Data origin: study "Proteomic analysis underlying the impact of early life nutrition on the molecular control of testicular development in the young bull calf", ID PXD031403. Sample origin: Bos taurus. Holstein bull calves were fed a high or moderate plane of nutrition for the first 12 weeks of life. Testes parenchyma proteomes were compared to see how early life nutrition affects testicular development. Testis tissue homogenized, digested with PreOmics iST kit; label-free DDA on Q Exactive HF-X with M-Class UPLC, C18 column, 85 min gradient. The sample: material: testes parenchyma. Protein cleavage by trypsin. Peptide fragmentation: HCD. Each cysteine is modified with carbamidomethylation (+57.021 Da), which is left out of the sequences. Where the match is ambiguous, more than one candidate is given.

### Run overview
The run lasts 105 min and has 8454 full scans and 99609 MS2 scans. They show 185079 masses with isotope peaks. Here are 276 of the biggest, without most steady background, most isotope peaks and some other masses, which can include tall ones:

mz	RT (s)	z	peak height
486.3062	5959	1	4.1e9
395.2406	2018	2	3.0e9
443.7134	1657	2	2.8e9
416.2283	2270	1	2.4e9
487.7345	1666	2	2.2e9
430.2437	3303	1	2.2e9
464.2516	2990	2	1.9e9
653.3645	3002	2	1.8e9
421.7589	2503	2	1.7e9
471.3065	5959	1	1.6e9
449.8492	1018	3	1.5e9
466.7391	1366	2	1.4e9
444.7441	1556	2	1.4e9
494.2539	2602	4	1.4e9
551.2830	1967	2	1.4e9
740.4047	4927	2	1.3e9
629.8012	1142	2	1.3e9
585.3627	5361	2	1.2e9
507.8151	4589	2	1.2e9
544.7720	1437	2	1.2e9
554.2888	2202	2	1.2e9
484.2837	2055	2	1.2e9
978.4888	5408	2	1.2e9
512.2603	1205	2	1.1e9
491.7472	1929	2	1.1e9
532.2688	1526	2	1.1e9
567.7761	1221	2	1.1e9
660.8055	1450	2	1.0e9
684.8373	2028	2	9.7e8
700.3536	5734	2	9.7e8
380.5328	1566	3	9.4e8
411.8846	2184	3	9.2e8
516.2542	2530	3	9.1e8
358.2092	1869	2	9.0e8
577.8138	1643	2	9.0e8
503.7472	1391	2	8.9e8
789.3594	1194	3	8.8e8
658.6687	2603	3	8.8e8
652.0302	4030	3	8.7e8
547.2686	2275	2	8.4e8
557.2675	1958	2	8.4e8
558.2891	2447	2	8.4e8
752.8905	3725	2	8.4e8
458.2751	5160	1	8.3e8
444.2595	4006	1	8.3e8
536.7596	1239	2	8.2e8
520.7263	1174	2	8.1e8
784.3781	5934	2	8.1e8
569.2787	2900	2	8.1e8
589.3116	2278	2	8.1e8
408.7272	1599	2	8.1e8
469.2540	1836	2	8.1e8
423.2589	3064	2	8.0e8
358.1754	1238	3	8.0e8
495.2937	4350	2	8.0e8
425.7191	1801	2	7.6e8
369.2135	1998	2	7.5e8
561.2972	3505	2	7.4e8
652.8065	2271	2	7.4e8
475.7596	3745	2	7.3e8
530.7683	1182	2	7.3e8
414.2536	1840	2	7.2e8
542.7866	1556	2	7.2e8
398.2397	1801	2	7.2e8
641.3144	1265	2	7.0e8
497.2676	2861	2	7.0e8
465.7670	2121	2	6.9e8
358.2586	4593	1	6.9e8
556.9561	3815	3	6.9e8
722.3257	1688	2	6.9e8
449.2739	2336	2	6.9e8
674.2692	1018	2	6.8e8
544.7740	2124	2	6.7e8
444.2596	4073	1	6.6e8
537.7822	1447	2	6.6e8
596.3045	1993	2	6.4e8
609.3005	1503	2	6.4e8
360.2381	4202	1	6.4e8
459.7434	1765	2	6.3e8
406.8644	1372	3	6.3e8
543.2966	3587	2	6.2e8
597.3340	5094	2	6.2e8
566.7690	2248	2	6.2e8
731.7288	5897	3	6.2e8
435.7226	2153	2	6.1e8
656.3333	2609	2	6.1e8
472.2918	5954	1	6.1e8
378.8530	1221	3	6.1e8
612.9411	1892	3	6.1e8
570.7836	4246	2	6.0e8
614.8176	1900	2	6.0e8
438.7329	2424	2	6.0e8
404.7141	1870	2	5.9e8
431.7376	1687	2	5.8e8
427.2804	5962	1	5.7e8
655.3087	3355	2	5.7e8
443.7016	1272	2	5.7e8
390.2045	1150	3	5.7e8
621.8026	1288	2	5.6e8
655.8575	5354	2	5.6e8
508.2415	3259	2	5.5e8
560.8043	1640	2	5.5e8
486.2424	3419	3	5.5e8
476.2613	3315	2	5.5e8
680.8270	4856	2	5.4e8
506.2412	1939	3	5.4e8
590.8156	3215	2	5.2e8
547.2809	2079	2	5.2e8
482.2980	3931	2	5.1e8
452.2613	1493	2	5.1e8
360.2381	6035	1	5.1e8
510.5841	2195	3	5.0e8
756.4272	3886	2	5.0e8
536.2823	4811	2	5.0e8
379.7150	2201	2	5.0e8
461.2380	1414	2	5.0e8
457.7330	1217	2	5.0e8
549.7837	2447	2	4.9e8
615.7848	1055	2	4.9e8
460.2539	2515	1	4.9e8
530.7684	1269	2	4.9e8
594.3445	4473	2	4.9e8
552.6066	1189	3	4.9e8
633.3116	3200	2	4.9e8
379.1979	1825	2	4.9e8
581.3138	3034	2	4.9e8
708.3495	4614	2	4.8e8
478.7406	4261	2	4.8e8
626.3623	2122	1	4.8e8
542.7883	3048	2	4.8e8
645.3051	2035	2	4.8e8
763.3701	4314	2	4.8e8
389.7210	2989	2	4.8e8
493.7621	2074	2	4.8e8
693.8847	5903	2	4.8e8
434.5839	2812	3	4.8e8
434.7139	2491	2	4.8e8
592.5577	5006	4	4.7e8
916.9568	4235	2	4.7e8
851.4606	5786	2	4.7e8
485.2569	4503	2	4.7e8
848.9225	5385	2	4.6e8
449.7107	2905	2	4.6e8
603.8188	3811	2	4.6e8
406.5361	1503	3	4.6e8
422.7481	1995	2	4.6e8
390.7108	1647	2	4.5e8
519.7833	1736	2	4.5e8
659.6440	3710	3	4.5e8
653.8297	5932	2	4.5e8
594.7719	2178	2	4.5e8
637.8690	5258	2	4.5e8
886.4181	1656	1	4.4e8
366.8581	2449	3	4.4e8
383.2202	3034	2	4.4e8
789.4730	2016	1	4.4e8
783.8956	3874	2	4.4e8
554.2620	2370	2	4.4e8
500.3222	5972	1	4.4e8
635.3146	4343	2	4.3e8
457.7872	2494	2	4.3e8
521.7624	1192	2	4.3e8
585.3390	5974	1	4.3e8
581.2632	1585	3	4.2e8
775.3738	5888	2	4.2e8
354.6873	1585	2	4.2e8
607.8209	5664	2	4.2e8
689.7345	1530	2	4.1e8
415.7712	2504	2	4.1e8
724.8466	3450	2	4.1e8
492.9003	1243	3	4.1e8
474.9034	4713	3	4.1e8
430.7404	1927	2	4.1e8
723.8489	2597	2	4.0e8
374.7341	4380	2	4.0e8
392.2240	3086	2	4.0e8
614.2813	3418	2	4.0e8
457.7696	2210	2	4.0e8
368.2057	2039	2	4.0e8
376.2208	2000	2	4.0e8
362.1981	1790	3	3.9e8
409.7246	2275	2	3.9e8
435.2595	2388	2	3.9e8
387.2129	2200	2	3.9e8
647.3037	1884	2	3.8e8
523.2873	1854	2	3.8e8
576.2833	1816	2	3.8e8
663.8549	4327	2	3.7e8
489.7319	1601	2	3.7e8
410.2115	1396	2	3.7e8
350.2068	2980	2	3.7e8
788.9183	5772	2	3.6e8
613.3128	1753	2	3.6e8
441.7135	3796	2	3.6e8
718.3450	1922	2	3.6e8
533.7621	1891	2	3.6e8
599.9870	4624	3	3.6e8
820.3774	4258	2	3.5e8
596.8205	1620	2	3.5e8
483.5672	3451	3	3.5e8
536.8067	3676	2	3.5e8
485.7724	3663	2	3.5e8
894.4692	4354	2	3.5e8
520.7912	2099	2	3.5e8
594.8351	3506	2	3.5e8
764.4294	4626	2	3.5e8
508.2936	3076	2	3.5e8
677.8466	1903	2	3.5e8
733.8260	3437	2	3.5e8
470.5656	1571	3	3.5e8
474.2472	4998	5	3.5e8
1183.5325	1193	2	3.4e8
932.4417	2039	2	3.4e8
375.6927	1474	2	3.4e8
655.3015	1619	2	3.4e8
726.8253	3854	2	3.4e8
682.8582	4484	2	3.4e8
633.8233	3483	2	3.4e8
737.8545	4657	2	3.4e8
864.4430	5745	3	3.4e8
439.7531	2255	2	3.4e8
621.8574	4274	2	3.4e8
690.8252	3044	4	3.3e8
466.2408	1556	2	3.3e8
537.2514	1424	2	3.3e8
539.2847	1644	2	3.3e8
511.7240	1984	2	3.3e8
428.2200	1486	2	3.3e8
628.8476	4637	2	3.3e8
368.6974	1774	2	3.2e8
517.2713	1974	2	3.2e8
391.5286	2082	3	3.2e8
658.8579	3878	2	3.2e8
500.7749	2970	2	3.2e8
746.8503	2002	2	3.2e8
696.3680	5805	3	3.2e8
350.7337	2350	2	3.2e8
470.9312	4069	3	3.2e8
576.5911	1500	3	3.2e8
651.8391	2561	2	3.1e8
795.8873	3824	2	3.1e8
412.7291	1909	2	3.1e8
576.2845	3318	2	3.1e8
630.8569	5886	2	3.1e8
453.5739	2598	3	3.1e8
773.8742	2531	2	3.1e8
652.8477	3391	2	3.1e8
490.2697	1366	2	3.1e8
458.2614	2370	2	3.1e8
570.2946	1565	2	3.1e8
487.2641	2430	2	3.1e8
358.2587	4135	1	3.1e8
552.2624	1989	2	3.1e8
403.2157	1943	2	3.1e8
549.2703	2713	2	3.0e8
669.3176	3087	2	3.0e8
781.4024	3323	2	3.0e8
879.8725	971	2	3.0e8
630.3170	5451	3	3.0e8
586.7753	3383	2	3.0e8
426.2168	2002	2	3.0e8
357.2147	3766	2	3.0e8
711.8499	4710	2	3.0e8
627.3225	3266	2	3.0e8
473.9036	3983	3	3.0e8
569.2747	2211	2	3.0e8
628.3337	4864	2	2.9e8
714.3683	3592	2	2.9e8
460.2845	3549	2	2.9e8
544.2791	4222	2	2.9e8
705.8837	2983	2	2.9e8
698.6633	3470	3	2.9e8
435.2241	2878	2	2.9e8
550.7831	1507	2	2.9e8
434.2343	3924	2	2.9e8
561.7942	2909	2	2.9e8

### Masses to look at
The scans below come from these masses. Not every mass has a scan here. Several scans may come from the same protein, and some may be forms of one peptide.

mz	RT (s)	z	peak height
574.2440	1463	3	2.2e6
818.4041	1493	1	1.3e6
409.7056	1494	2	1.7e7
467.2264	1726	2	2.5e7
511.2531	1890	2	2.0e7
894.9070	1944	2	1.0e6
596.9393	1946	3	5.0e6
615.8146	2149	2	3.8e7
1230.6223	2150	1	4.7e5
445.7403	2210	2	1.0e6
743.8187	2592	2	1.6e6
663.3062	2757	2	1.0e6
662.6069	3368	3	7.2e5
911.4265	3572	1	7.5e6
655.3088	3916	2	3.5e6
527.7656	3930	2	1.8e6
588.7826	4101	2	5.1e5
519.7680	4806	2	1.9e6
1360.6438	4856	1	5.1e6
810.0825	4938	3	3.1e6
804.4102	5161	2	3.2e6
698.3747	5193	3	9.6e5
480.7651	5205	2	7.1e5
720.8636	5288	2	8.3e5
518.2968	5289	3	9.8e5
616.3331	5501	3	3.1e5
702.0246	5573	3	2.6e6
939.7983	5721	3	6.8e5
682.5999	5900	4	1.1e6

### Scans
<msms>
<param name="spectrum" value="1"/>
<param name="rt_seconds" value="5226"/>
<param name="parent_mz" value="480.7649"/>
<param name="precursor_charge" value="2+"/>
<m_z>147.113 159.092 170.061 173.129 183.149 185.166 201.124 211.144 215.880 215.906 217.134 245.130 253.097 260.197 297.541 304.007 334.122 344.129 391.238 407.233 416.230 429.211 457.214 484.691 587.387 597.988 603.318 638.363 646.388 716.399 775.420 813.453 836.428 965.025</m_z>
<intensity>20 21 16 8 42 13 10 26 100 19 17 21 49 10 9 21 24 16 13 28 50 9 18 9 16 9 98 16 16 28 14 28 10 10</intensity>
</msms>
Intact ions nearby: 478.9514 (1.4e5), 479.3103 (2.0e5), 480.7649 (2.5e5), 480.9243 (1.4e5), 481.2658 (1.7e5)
Assignments:
147.11,y1 +K
260.20,y2 +L
391.24,y3 +M
603.32,y5 +PD
716.40,y6 +L
813.45,y7 +P
407.23,y7(2+)
245.13,b2 +FP
217.13,a2
344.13,int(PDM)
457.21,int(LPDM)
Top candidate: FPLPDMLK
Certainty: near certain, 99%
Source protein: Ubiquitin carboxyl-terminal hydrolase 28 (USP28, A0A3Q1MAA7)

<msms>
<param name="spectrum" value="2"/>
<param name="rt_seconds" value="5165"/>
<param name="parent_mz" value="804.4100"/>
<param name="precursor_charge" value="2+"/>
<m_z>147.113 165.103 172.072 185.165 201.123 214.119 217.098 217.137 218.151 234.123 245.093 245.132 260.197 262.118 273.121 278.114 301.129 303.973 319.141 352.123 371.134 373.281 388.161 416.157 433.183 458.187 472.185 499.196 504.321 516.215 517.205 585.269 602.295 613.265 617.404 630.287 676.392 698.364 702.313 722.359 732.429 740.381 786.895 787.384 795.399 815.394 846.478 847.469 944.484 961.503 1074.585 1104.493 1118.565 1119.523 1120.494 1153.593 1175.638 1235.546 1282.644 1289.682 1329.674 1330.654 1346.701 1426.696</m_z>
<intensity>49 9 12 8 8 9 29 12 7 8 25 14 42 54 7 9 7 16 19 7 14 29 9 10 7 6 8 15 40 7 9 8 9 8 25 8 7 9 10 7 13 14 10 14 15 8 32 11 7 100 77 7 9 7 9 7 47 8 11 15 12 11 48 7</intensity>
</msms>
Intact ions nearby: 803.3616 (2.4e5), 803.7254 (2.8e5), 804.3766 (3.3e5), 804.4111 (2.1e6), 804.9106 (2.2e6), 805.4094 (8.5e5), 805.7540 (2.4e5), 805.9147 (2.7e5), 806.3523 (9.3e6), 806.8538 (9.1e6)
Assignments: none
Top candidate: none found

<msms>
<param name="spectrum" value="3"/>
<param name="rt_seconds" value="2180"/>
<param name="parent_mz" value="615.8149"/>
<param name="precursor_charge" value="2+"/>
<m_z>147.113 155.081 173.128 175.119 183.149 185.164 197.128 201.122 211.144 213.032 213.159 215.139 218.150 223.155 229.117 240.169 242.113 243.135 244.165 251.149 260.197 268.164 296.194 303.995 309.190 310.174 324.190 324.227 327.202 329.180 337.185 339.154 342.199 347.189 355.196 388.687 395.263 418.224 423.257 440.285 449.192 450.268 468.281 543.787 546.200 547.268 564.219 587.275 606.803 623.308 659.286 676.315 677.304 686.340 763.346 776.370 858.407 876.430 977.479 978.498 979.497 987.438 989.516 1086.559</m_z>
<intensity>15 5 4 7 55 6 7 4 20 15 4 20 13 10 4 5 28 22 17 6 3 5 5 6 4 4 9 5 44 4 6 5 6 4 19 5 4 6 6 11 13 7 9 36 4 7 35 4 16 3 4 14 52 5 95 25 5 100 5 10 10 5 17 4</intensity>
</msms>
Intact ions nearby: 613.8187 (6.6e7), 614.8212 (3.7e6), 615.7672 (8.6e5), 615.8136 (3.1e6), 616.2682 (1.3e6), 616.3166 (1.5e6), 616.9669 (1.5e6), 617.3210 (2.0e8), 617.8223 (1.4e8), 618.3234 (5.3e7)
Assignments:
147.11,y1 +K
218.15,y2 +A
347.19,y3 +E
418.22,y4 +A
547.27,y5 +E
676.32,y6 +E
763.35,y7 +S
876.43,y8 +L
989.52,y9 +I
1086.56,y10 +P
543.79,y10(2+)
242.11,b3 +SGP
355.20,b4 +I
468.28,b5 +L
201.12,y2-NH3
329.18,y3-H2O
659.29,y6-NH3
337.19,b4-H2O
450.27,b5-H2O
327.20,a4
440.29,a5
606.80,precursor-H2O(2+)
155.08,int(GP)
183.15,int(PI-CO)
211.14,int(PI)
268.16,int(GPI)
324.23,int(PIL)
Top candidate: SGPILSEEAEAK
Certainty: near certain, 99%
Source protein: Pre-B-cell leukemia transcription factor-interacting protein 1 (PBXIP1, A6QLY7)

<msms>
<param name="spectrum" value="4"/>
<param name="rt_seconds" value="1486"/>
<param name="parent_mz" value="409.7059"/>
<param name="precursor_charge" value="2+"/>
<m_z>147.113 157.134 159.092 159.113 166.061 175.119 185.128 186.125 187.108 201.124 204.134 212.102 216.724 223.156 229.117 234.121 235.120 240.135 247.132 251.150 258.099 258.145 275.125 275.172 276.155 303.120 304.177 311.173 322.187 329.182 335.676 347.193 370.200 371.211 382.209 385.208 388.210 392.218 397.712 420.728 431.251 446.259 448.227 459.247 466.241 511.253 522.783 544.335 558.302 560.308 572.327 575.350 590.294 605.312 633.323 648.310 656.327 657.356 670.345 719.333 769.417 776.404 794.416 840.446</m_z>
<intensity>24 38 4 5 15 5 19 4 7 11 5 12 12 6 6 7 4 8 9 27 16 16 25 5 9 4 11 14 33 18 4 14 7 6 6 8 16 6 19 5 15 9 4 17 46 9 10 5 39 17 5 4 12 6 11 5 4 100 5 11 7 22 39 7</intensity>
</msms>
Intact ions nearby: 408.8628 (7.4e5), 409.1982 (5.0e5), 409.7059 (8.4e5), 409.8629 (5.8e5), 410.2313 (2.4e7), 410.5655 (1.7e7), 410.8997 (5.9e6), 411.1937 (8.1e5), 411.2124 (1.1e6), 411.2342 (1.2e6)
Assignments:
147.11,y1 +K
204.13,y2 +G
275.17,y3 +A
590.29,y5 +EW
719.33,y6 +E
229.12,b2 +VE
186.13,y2-H2O
187.11,y2-NH3
258.15,y3-NH3
201.12,a2
159.09,imm. W
Top candidate: VEEWAGK
Certainty: very likely, 90%
Source protein: Pre-B-cell leukemia transcription factor-interacting protein 1 (PBXIP1, A6QLY7)

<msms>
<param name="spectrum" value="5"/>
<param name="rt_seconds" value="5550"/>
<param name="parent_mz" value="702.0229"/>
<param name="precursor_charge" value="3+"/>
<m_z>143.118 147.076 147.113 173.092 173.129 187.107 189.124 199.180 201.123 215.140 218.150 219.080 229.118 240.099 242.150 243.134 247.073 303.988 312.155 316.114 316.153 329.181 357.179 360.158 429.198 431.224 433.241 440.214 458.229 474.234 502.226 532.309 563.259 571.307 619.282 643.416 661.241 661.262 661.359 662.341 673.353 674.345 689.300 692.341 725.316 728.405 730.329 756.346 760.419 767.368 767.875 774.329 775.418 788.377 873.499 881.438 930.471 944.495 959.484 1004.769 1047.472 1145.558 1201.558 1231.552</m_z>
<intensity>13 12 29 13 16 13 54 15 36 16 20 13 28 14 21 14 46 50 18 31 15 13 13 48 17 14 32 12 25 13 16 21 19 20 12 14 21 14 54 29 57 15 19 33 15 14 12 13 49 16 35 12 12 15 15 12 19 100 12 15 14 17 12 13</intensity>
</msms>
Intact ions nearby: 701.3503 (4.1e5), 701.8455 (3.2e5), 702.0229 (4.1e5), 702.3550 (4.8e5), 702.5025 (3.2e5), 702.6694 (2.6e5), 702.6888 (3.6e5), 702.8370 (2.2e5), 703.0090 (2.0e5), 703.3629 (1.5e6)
Assignments:
147.11,y1 +K
218.15,y2 +A
433.24,y4 +SQ
532.31,y5 +V
661.36,y6 +E
760.42,y7 +V
873.50,y8 +L
767.37,y14(2+)
944.50,y17(2+) +LQL
458.23,b4
571.31,b5 +L
1231.55,b11
201.12,y2-NH3
329.18,y3-NH3
312.16,b3-H2O
440.21,b4-H2O
Top candidate: DTLQLPM[Oxidation]SAEELVEVSQAK
Certainty: near certain, 99%
Source protein: Pseudouridine 5'-phosphatase (PUDP, A0AAA9S7Z9)

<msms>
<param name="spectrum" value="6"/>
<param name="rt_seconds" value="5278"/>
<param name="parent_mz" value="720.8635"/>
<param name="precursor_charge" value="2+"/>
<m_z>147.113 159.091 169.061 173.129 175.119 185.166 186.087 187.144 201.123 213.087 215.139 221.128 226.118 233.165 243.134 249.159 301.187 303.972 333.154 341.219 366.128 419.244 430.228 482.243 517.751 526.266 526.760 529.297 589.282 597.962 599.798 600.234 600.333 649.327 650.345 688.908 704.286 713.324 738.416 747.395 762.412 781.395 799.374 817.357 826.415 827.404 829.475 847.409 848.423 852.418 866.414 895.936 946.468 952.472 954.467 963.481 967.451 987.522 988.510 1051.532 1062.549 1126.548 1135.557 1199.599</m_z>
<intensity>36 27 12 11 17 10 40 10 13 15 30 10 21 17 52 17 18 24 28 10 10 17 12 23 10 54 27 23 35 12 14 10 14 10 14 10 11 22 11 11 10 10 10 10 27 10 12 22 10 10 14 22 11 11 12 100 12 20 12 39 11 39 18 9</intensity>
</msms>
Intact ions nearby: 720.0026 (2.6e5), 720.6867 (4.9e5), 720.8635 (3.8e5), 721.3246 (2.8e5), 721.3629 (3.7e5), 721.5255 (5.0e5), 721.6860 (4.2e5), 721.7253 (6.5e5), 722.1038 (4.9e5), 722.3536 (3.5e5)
Assignments:
175.12,y1 +R
600.23,y4 +YM[Oxidation]D
713.32,y5 +I
826.42,y6 +I
954.47,y7 +Q
1051.53,y8 +P
526.27,y8(2+)
599.80,y9(2+) +F
243.13,b2 +LE
649.33,y5-CH4SO
762.41,y6-CH4SO
517.75,y8-NH3(2+)
987.52,b8-NH3
215.14,a2
Top candidate: LEFPQIIYM[Oxidation]DR
Certainty: near certain, 99%
Source protein: Ubiquitin carboxyl-terminal hydrolase 28 (USP28, A0A3Q1MAA7)

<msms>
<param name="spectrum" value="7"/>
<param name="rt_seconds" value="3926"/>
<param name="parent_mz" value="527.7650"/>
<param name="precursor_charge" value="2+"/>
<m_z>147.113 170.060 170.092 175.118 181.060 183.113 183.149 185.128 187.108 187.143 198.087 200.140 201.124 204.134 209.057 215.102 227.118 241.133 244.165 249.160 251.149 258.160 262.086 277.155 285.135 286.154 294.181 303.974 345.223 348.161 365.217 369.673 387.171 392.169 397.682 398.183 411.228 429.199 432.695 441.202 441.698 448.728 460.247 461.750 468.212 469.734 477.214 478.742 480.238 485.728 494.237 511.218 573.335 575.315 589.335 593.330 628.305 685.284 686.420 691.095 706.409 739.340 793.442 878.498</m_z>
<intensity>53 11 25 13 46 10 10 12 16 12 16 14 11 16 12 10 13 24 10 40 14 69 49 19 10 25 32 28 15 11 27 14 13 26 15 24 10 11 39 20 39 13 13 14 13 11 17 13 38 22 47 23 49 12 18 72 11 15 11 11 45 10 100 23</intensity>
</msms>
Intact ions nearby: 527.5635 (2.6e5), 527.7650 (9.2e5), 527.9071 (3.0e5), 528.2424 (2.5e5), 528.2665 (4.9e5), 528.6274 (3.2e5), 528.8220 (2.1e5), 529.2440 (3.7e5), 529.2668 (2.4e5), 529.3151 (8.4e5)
Assignments:
147.11,y1 +K
294.18,y2 +F
365.22,y3 +A
480.24,y4 +D
593.33,y5 +I
706.41,y6 +I
793.44,y7 +S
262.09,b2 +NM[Oxidation]
277.16,y2-NH3
575.32,y5-H2O
198.09,b2-CH4SO
348.16,int(M[Oxidation]SI)
Top candidate: NM[Oxidation]SIIDAFK
Certainty: near certain, 99%
Source protein: Double-strand break repair protein (MRE11, A0AAA9TNG2)

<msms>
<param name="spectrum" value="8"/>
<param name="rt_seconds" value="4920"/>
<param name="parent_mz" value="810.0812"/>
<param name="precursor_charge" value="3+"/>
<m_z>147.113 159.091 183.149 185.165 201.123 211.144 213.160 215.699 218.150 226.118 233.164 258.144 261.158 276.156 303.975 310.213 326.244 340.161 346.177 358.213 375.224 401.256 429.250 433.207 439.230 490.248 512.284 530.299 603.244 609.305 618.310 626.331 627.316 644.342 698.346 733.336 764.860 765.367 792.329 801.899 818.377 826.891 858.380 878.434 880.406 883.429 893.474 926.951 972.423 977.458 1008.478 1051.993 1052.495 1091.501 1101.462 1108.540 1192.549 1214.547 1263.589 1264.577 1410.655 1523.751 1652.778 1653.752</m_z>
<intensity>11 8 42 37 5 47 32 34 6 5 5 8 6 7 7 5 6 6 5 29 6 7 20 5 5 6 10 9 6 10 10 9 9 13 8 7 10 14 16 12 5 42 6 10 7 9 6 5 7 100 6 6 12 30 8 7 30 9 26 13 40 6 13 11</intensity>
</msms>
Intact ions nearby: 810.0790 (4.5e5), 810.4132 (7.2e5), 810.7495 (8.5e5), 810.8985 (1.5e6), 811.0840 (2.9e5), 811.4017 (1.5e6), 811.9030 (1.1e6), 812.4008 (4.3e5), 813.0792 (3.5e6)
Assignments:
147.11,y1 +K
276.16,y2 +E
698.35,y6
858.38,y7 +C
972.42,y8 +N
1101.46,y9 +E
1214.55,y10 +L
1652.78,y14
826.89,y14(2+)
883.43,y15(2+) +L
926.95,y16(2+) +S
1008.48,y17(2+) +Y
1051.99,y18(2+) +S
1108.54,y19(2+) +L
213.16,b2 +LV
326.24,b3 +L
258.14,y2-H2O
818.38,y14-NH3(2+)
185.17,a2
340.16,int(PQN)
439.23,int(PQNV)
1052.50,y18(2+) iso1
Top candidate: LVLSYSLPQNVLENCPSHTEK
Certainty: near certain, 99%
Source protein: Ubiquitin carboxyl-terminal hydrolase 28 (USP28, A0A3Q1MAA7)
Likely co-fragmented peptide: PLFATNPFDQDVEK, 2+, precursor 810.90. Ions: b2 211.14, b3 358.21, y3 375.22, b4 429.25, y4 490.25, b5 530.30, y5 618.31, b6 644.34, y6 733.34, y7 880.41, y8 977.46, y9 1091.50, y10 1192.55, y11 1263.59, y12 1410.66

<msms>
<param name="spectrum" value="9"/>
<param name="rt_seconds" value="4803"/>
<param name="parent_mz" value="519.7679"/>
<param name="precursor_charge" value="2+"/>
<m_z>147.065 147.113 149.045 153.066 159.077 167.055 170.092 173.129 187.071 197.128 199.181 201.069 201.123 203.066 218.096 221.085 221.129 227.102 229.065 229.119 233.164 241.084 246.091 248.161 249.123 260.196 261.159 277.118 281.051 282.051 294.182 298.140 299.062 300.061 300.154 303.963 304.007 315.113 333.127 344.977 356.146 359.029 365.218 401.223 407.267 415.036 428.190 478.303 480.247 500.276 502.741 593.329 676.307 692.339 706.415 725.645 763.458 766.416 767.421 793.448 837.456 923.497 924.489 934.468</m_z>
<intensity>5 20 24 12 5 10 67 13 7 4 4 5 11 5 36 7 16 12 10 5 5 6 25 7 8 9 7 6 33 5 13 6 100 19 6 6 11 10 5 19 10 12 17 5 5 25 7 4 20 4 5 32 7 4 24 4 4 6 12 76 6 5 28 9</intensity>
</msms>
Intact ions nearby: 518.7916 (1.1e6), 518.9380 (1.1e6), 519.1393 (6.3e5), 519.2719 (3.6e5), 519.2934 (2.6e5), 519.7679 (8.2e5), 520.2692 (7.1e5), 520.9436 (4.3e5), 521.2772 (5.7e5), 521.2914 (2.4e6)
Compared with scan 7, this peptide measures about 15.99 Da lighter. Recurring here: that scan's y1, y2, y3, y4, y5, y6 and y7. Shifted by that mass: that scan's b2 to 246.09.
Assignments:
147.11,y1 +K
294.18,y2 +F
365.22,y3 +A
480.25,y4 +D
593.33,y5 +I
706.42,y6 +I
793.45,y7 +S
924.49,y8 +M
246.09,b2 +NM
333.13,b3 +S
229.07,b2-NH3
315.11,b3-H2O
218.10,a2
300.15,int(IDA)
Top candidate: NMSIIDAFK
Certainty: near certain, 99%
Source protein: Double-strand break repair protein (MRE11, A0AAA9TNG2)

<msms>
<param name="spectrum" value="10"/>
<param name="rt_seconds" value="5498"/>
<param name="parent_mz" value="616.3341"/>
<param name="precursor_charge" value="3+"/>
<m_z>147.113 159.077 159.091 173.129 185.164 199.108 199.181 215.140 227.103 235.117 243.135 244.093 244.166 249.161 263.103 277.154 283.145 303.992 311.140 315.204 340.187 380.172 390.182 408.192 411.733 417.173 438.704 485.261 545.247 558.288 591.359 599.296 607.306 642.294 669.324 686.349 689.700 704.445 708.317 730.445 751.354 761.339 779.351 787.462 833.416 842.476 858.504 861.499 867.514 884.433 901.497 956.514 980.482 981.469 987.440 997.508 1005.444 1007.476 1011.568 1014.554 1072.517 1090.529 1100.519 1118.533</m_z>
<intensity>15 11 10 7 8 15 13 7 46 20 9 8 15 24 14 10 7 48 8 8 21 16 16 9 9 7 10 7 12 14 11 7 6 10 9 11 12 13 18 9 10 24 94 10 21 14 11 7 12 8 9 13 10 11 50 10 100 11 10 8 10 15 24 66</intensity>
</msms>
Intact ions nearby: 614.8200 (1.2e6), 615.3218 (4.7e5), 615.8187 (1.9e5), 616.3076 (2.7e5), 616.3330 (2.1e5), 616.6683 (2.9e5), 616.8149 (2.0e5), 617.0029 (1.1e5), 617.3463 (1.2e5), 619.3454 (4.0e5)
Assignments:
147.11,y1 +K
244.17,y2 +P
315.20,y3 +A
558.29,y5 +NE
686.35,y6 +Q
833.42,y7 +F
980.48,y8 +F
591.36,b5
704.45,b6 +I
867.51,b7 +Y
669.32,y6-NH3
Top candidate: LQHVLIYFFQNEAPK
Certainty: very likely, 90%
Source protein: Ubiquitin carboxyl-terminal hydrolase 28 (USP28, A0A3Q1MAA7)

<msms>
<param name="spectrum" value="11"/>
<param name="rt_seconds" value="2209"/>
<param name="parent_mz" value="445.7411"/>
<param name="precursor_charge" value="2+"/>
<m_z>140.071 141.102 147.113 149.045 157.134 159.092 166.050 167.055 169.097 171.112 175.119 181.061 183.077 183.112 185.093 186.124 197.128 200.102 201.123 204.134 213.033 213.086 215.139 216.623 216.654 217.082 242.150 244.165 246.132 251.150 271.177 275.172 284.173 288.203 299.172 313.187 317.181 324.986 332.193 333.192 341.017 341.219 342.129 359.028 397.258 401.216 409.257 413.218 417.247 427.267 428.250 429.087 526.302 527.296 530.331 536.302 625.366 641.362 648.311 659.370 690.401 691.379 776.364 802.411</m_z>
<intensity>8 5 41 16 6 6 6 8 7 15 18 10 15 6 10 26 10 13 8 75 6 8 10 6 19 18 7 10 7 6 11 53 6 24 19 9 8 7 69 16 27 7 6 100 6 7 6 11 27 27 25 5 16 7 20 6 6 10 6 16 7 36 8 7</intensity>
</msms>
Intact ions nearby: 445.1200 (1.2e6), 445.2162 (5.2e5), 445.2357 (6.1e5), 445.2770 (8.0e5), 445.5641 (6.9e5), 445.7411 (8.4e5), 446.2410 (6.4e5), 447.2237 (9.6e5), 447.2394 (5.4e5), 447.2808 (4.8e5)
Assignments:
147.11,y1 +K
333.19,y2 +W
691.38,y6
200.10,b2 +AQ
802.41,y7-NH3
401.22,y7-H2O(2+)
183.08,b2-NH3
159.09,imm. W
Top candidate: AQSASLWK
Certainty: likely, 65%
Could also be: ETELELR isolated at M+1, long shot, 15%
The evidence is split between these peptides.
Source protein: Integrator complex subunit 9 (INTS9, Q2KJA6), if the peptide is right

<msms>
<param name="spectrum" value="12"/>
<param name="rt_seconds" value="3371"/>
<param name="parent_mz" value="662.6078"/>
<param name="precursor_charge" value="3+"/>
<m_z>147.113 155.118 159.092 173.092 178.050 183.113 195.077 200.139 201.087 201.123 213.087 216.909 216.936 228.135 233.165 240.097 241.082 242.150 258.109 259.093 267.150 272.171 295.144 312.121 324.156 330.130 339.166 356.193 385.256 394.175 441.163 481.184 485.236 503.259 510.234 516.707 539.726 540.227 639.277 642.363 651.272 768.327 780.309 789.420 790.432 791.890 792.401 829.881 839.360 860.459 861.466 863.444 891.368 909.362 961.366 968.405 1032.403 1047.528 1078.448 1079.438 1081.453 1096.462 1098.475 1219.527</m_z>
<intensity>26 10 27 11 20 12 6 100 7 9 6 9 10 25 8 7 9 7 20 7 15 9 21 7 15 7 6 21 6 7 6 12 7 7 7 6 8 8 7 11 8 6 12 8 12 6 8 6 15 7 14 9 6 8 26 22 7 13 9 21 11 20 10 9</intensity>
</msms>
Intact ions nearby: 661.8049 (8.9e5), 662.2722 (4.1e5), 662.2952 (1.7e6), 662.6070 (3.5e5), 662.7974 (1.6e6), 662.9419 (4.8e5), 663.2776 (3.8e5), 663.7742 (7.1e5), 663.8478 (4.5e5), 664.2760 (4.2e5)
Assignments:
147.11,y1 +K
394.18,y3 +SC
651.27,y5 +EQ
780.31,y6 +E
909.36,y7 +E
891.37,b7
159.09,imm. W
Top candidate: FEQEVEEWEEEQSCK
Certainty: very likely, 90%
Source protein: Ubiquitin carboxyl-terminal hydrolase 28 (USP28, A0A3Q1MAA7)

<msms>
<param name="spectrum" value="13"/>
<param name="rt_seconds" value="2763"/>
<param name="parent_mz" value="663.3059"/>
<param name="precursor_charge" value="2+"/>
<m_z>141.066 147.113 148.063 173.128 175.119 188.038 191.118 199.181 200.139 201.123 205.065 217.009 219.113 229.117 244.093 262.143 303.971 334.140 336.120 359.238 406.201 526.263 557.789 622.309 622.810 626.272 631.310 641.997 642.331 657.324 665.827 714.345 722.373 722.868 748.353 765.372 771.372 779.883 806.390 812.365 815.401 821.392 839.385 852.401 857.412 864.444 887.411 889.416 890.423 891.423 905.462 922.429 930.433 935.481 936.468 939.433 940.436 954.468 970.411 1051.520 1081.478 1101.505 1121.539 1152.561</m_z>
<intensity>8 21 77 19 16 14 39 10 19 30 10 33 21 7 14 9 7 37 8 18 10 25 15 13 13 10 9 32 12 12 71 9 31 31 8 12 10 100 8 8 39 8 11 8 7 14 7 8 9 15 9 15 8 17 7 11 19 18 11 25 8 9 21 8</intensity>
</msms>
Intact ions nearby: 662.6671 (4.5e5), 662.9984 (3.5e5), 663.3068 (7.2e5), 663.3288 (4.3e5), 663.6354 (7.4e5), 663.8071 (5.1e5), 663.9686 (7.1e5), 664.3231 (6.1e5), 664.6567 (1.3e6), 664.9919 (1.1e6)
Assignments:
147.11,y1 +K
262.14,y2 +D
765.37,y6
864.44,y7 +V
935.48,y8 +A
1121.54,y10 +GE
205.07,b2 +GM[Oxidation]
748.35,y6-NH3
626.27,y11-NH3(2+)
141.07,b2-CH4SO
Top candidate: GM[Oxidation]GEAVQEFVDK
Certainty: very likely, 90%
Source protein: Double-strand break repair protein (MRE11, A0AAA9TNG2)

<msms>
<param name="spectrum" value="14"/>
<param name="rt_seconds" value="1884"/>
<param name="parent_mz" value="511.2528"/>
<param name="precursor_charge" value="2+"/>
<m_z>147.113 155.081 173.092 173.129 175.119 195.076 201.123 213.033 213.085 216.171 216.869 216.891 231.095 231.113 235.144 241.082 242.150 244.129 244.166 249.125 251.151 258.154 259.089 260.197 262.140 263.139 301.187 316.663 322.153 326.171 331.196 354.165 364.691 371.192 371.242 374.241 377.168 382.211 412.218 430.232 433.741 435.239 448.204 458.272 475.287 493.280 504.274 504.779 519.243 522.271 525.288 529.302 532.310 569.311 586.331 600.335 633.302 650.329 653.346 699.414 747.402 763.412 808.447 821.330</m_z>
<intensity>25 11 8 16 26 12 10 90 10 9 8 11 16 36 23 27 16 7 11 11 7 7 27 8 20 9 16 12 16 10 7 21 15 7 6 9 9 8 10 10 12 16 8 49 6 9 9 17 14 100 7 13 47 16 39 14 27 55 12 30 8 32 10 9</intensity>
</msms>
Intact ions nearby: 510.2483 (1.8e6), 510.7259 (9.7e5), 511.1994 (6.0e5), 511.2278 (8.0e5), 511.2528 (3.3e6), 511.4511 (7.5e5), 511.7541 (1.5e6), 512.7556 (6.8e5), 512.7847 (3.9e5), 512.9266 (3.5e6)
Assignments:
175.12,y1 +R
322.15,y2 +M[Oxidation]
435.24,y3 +L
522.27,y4 +S
650.33,y5 +Q
763.41,y6 +L
382.21,y6(2+)
258.15,y2-CH4SO
371.24,y3-CH4SO
458.27,y4-CH4SO
586.33,y5-CH4SO
633.30,y5-NH3
316.66,y5-H2O(2+)
699.41,y6-CH4SO
241.08,b2-H2O
354.17,b3-H2O
231.10,a2
371.19,int(ELQ)
Top candidate: EELQSLM[Oxidation]R
Certainty: near certain, 99%
Source protein: Pre-B-cell leukemia transcription factor-interacting protein 1 (PBXIP1, A6QLY7)

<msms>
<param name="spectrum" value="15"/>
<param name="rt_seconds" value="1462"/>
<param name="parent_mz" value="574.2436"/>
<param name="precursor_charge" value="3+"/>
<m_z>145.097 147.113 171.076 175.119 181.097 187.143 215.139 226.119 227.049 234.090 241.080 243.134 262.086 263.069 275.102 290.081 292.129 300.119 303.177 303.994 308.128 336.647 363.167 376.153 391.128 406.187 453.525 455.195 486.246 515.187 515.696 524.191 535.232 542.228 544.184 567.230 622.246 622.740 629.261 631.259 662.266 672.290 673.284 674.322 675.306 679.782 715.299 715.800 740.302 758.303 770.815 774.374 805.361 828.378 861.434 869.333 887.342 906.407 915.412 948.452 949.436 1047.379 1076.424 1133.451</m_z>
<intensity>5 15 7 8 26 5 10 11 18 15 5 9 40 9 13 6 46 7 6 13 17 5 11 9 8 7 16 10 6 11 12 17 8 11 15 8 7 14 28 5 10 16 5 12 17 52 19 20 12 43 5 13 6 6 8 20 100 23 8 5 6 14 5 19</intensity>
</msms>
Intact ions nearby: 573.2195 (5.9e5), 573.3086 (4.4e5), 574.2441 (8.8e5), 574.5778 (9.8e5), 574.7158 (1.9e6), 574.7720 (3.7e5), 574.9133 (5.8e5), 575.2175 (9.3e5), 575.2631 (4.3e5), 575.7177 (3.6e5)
Assignments: none
Top candidate: not identified

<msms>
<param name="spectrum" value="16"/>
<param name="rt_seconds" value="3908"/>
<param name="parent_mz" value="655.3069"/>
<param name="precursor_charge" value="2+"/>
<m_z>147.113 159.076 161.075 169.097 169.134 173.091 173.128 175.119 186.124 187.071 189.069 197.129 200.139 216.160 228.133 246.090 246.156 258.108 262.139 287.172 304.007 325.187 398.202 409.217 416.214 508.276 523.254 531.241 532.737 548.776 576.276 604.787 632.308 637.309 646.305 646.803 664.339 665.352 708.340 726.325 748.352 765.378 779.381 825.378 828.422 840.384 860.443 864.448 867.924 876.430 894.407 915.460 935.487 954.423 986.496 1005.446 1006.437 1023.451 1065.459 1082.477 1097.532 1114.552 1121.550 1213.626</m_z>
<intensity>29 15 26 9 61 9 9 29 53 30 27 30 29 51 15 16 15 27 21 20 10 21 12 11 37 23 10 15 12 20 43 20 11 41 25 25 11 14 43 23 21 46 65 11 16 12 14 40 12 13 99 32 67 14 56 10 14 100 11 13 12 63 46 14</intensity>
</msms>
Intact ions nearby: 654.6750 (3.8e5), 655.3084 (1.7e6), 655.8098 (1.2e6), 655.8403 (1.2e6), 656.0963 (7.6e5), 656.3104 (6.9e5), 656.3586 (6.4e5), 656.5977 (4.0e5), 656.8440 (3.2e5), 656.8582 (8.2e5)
Against scan 13, the neutral mass is about 16.00 Da lighter. Shared peaks include that scan's y1, y2, y6, y7, y8 and y10. Moved by the same mass: scan 13's b2 to 189.07.
Assignments:
147.11,y1 +K
262.14,y2 +D
508.28,y4 +FV
765.38,y6 +QE
864.45,y7 +V
935.49,y8 +A
1121.55,y10 +GE
189.07,b2 +GM
246.09,b3 +G
748.35,y6-NH3
161.08,a2
646.31,precursor-H2O(2+)
646.80,precursor-NH3(2+)
258.11,int(GEA)
Top candidate: GMGEAVQEFVDK
Certainty: near certain, 99%
Source protein: Double-strand break repair protein (MRE11, A0AAA9TNG2)

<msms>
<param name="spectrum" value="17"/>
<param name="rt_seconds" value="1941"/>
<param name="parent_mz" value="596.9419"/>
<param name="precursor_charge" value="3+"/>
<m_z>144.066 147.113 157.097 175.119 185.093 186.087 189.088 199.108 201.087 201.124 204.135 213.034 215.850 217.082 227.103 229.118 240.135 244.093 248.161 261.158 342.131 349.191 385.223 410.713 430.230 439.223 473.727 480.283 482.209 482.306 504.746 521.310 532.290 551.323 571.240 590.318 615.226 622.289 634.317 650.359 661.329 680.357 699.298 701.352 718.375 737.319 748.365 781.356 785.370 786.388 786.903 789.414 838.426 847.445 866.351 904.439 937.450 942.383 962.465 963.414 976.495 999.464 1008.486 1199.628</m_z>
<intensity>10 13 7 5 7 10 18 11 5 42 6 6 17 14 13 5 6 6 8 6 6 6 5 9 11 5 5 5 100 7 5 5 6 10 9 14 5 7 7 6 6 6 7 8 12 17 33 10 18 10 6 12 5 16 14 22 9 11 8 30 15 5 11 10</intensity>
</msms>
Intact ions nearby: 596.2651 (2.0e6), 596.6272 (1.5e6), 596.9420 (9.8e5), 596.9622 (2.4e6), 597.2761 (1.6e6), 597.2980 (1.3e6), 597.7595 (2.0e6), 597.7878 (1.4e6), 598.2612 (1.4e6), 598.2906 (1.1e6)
Assignments:
147.11,y1 +K
385.22,y3 +TH
532.29,y4 +F
661.33,y5 +E
748.37,y6 +S
847.45,y7 +V
962.47,y8 +D
185.09,b2 +SP
571.24,b5 +EEQ
699.30,b6 +Q
942.38,b8 +QD
157.10,a2
Top candidate: SPEEQQQDVSEFTHK
Certainty: near certain, 98%
Source protein: Ubiquitin carboxyl-terminal hydrolase 28 (USP28, A0A3Q1MAA7)
Likely co-fragmented peptide: DTDEKPVVDAQNEVTK, 3+, precursor 596.63. Ions: b2 217.08, y2 248.16, y5 590.32, y6 718.38, b7 785.37, y7 789.41, y8 904.44, b9 999.46, y11 1199.63

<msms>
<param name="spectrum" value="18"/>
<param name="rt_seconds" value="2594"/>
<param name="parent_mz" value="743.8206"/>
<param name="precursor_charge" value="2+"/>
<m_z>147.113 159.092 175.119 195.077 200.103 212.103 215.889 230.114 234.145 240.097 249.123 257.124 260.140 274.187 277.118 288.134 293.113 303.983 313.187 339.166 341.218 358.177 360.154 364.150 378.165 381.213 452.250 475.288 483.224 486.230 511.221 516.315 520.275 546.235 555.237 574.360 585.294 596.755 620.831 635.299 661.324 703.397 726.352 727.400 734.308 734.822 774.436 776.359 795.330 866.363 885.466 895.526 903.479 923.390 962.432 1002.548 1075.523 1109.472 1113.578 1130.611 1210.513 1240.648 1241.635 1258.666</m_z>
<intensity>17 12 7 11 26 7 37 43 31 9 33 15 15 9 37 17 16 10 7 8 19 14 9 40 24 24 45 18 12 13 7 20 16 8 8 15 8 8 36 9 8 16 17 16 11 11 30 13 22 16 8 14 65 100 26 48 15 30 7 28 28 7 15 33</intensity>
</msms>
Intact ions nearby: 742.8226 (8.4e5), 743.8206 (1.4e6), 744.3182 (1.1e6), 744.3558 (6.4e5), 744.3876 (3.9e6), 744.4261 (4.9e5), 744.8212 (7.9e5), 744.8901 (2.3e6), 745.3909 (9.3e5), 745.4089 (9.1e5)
Assignments:
147.11,y1 +K
520.28,y6
635.30,y7 +D
795.33,y8 +C
866.36,y9 +A
923.39,y10 +G
1109.47,y11 +W
555.24,y11(2+)
1210.51,y12 +T
277.12,b2 +FE
378.17,b3 +T
596.76,y12-H2O(2+)
360.15,b3-H2O
546.24,b4-H2O
249.12,a2
159.09,imm. W
Top candidate: FETWGACDGGTGTK
Certainty: near certain, 99%
Source protein: Midkine (MDK, F6RZG1)
Likely co-fragmented peptide: TQQQVEAEVTNIK, 2+, precursor 744.39. Ions: b2 230.11, y4 475.29, b4 486.23, y5 574.36, y6 703.40, y7 774.44, y8 903.48, y9 1002.55, y10 1130.61, y11 1258.67

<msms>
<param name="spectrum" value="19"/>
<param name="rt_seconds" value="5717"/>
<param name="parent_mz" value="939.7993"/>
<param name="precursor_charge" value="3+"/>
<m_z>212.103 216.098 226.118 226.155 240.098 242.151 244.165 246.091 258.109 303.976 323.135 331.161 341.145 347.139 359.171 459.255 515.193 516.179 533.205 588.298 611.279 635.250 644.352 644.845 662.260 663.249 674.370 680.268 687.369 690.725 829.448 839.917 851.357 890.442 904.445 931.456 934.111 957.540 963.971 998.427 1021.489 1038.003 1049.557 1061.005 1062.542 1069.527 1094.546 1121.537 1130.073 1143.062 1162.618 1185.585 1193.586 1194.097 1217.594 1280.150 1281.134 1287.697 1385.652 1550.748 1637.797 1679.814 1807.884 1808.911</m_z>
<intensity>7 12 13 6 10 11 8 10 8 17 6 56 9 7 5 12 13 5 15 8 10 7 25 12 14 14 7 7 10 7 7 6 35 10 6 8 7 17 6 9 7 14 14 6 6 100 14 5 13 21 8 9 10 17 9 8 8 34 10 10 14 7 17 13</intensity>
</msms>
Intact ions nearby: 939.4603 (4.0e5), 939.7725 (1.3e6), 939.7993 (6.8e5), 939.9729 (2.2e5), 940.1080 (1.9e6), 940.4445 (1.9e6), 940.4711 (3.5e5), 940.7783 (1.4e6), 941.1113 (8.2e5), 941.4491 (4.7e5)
Assignments:
1038.00,y20(2+)
1094.55,y21(2+) +I
1130.07,y22(2+) +A
1194.10,y23(2+) +Q
1280.15,y25(2+) +TA
258.11,b2 +EQ
1121.54,y22-NH3(2+)
1185.59,y23-NH3(2+)
240.10,b2-H2O
341.15,b3-H2O
611.28,b6-H2O
331.16,a3
Top candidate: EQTAQAIANTAHAYENSGVEAALSELK isolated at M+1
Certainty: toss-up, 60%
Source protein: Ubiquitin carboxyl-terminal hydrolase 28 (USP28, A0A3Q1MAA7), if the peptide is right

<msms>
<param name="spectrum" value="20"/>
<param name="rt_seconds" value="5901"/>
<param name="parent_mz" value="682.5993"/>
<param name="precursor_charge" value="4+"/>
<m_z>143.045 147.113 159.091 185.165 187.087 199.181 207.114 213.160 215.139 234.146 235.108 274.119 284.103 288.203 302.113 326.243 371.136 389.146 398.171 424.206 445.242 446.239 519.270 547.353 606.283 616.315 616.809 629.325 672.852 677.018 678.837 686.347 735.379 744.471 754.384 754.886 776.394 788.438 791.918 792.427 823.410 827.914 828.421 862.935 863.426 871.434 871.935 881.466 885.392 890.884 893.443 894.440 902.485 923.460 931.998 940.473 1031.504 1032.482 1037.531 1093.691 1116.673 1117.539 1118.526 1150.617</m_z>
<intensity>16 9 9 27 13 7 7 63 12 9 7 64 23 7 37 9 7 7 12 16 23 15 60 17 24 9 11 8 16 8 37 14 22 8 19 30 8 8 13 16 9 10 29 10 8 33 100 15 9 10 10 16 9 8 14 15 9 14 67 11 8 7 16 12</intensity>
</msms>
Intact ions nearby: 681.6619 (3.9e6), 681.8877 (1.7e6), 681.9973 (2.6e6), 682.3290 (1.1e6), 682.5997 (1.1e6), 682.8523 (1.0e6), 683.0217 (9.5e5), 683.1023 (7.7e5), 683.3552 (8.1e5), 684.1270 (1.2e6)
Assignments:
678.84,y12(2+)
735.38,y13(2+) +L
791.92,y14(2+) +L
885.39,b8
1032.48,b9 +F
Top candidate: LAQENDVDFILLGGDLFHENKPSR
Certainty: toss-up, 60%
Source protein: Double-strand break repair protein (MRE11, A0AAA9TNG2), if the peptide is right

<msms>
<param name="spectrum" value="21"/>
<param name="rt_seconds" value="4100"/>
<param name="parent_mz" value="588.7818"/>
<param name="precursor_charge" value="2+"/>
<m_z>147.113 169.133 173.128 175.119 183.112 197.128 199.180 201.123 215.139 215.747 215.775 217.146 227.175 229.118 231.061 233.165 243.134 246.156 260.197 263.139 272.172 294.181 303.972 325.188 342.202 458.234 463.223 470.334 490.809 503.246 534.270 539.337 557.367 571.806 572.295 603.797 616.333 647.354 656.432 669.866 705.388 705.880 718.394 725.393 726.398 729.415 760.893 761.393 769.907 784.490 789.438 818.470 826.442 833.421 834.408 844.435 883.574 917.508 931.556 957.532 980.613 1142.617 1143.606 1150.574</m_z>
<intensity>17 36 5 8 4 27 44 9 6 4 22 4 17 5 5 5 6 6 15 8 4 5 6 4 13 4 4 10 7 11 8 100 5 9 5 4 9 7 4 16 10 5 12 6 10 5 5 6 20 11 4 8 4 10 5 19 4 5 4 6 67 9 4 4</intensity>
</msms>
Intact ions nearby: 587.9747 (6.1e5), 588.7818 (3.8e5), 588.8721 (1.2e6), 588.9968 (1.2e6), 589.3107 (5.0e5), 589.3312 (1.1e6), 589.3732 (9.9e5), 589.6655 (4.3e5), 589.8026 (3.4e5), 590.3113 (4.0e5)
Assignments:
175.12,y1 +R
534.27,y4 +EVM
647.35,y5 +I
718.39,y6 +A
833.42,y7 +D
231.06,b2 +DD
Top candidate: DDLDAIEVMR
Certainty: very likely, 90%
Source protein: Ubiquitin carboxyl-terminal hydrolase 28 (USP28, A0A3Q1MAA7)
Likely co-fragmented peptide: VPPVQVSPLIK, 2+, precursor 588.87. Ions: y1 147.11, b2 197.13, y2 260.20, b3 294.18, y4 470.33, y5 557.37, y6 656.43, y7 784.49, y9 980.61

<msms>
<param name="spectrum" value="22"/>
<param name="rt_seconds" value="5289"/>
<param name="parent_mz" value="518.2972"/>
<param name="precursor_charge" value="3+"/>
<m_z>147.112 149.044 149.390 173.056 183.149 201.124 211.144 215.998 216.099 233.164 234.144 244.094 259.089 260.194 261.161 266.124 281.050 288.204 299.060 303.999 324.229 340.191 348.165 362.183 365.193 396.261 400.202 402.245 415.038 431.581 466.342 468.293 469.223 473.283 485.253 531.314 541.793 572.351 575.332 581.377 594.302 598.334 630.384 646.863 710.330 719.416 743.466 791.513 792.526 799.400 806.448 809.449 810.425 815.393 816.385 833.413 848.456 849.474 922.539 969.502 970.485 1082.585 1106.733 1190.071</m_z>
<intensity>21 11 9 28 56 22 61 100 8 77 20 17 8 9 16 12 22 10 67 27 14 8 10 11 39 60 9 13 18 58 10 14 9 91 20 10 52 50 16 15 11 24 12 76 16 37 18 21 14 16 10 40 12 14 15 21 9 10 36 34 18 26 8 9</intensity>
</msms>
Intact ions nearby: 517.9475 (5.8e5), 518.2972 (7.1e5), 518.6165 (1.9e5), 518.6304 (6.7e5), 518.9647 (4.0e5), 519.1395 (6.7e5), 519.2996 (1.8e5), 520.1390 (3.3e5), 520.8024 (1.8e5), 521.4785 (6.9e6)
Assignments:
147.11,y1 +K
234.14,y2 +S
799.40,y7
400.20,y7(2+)
969.50,y9 +GL
485.25,y9(2+)
1082.59,y10 +L
541.79,y10(2+)
598.33,y11(2+) +L
646.86,y12(2+) +P
431.58,y12(3+)
261.16,b2 +IF
233.16,a2
324.23,int(PLL)
Top candidate: IFPLLGLHEEGLSK
Certainty: near certain, 99%
Source protein: Conserved oligomeric Golgi complex subunit 4 (COG4, Q3MHG0)
Likely co-fragmented peptide: QHVPLEEFVANLR, 3+, precursor 517.95. Ions: b2 266.12, y2 288.20, b3 365.19, y3 402.25, y4 473.28, y5 572.35, b5 575.33, y6 719.42, b7 833.41, y7 848.46

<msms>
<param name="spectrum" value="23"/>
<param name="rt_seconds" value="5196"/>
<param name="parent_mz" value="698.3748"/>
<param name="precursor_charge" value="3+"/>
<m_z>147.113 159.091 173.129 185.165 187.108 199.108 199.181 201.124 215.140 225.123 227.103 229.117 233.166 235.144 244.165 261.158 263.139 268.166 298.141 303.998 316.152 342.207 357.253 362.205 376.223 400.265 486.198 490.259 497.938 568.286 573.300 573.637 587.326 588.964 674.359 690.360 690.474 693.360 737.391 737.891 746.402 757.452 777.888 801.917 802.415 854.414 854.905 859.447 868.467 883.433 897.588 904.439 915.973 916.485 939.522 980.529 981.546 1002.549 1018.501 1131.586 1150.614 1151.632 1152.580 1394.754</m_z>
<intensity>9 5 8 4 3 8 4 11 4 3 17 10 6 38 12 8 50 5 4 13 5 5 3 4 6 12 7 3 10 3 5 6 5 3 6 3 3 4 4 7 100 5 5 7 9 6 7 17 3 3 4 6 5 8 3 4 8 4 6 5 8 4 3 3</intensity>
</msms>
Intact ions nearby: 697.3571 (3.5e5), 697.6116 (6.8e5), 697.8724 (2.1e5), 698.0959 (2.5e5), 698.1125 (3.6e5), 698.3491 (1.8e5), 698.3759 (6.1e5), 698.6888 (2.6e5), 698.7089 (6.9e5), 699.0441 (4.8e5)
Assignments:
147.11,y1 +K
261.16,y2 +N
362.21,y3 +T
490.26,y4 +Q
1150.61,y10
1394.75,y12 +PF
746.40,y13(2+) +P
859.45,y15(2+) +PE
573.30,y15(3+)
915.97,y16(2+) +L
263.14,b2 +VY
376.22,b3 +L
802.42,b14(2+)
737.39,y13-H2O(2+)
737.89,y13-NH3(2+)
801.92,y14-H2O(2+)
235.14,a2
199.11,int(PE-CO)
227.10,int(PE)
573.64,y15(3+) iso1
Top candidate: VYLPEPPFPHAELIQTNK
Certainty: near certain, 99%
Source protein: Integrator complex subunit 9 (INTS9, Q2KJA6)

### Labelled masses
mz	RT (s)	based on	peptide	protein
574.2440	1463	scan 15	not assigned	-
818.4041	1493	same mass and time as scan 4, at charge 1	VEEWAGK	PBXIP1
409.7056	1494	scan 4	VEEWAGK	PBXIP1
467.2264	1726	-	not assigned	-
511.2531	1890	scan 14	EELQSLM[Oxidation]R	PBXIP1
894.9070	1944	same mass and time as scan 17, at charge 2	SPEEQQQDVSEFTHK	USP28
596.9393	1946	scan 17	SPEEQQQDVSEFTHK	USP28
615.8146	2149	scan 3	SGPILSEEAEAK	PBXIP1
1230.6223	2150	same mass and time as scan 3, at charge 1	SGPILSEEAEAK	PBXIP1
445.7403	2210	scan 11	AQSASLWK (uncertain)	INTS9, if the peptide is right
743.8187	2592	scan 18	FETWGACDGGTGTK	MDK
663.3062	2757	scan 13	GM[Oxidation]GEAVQEFVDK	MRE11
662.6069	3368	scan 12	FEQEVEEWEEEQSCK	USP28
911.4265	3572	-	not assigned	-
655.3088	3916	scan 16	GMGEAVQEFVDK	MRE11
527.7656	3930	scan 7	NM[Oxidation]SIIDAFK	MRE11
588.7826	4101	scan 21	DDLDAIEVMR	USP28
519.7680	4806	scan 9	NMSIIDAFK	MRE11
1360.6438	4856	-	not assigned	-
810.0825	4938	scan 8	LVLSYSLPQNVLENCPSHTEK	USP28
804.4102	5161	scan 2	not assigned	-
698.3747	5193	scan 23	VYLPEPPFPHAELIQTNK	INTS9
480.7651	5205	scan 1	FPLPDMLK	USP28
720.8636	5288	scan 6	LEFPQIIYM[Oxidation]DR	USP28
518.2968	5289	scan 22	IFPLLGLHEEGLSK	COG4
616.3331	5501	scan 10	LQHVLIYFFQNEAPK	USP28
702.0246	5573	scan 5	DTLQLPM[Oxidation]SAEELVEVSQAK	PUDP
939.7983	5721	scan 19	EQTAQAIANTAHAYENSGVEAALSELK isolated at M+1 (uncertain)	USP28, if the peptide is right
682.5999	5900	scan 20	LAQENDVDFILLGGDLFHENKPSR (uncertain)	MRE11, if the peptide is right

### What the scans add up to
- Scans 1, 6, 8, 10, 12, 17 and 21: 7 peptides of Ubiquitin carboxyl-terminal hydrolase 28 (USP28, A0A3Q1MAA7). These scans cover residues 188-208, 247-261, 385-395, 438-445, 692-706, 891-905 and 1064-1073 of its 1143 residues. Scan 19 may belong here too.
- Scans 3, 4 and 14: 3 peptides of Pre-B-cell leukemia transcription factor-interacting protein 1 (PBXIP1, A6QLY7). These scans cover residues 70-81, 297-304 and 525-531 of its 727 residues.
- Scans 7, 9, 13 and 16: 2 peptides of Double-strand break repair protein (MRE11, A0AAA9TNG2). These scans cover residues 479-490 and 643-651 of its 734 residues. Scan 20 may belong here too.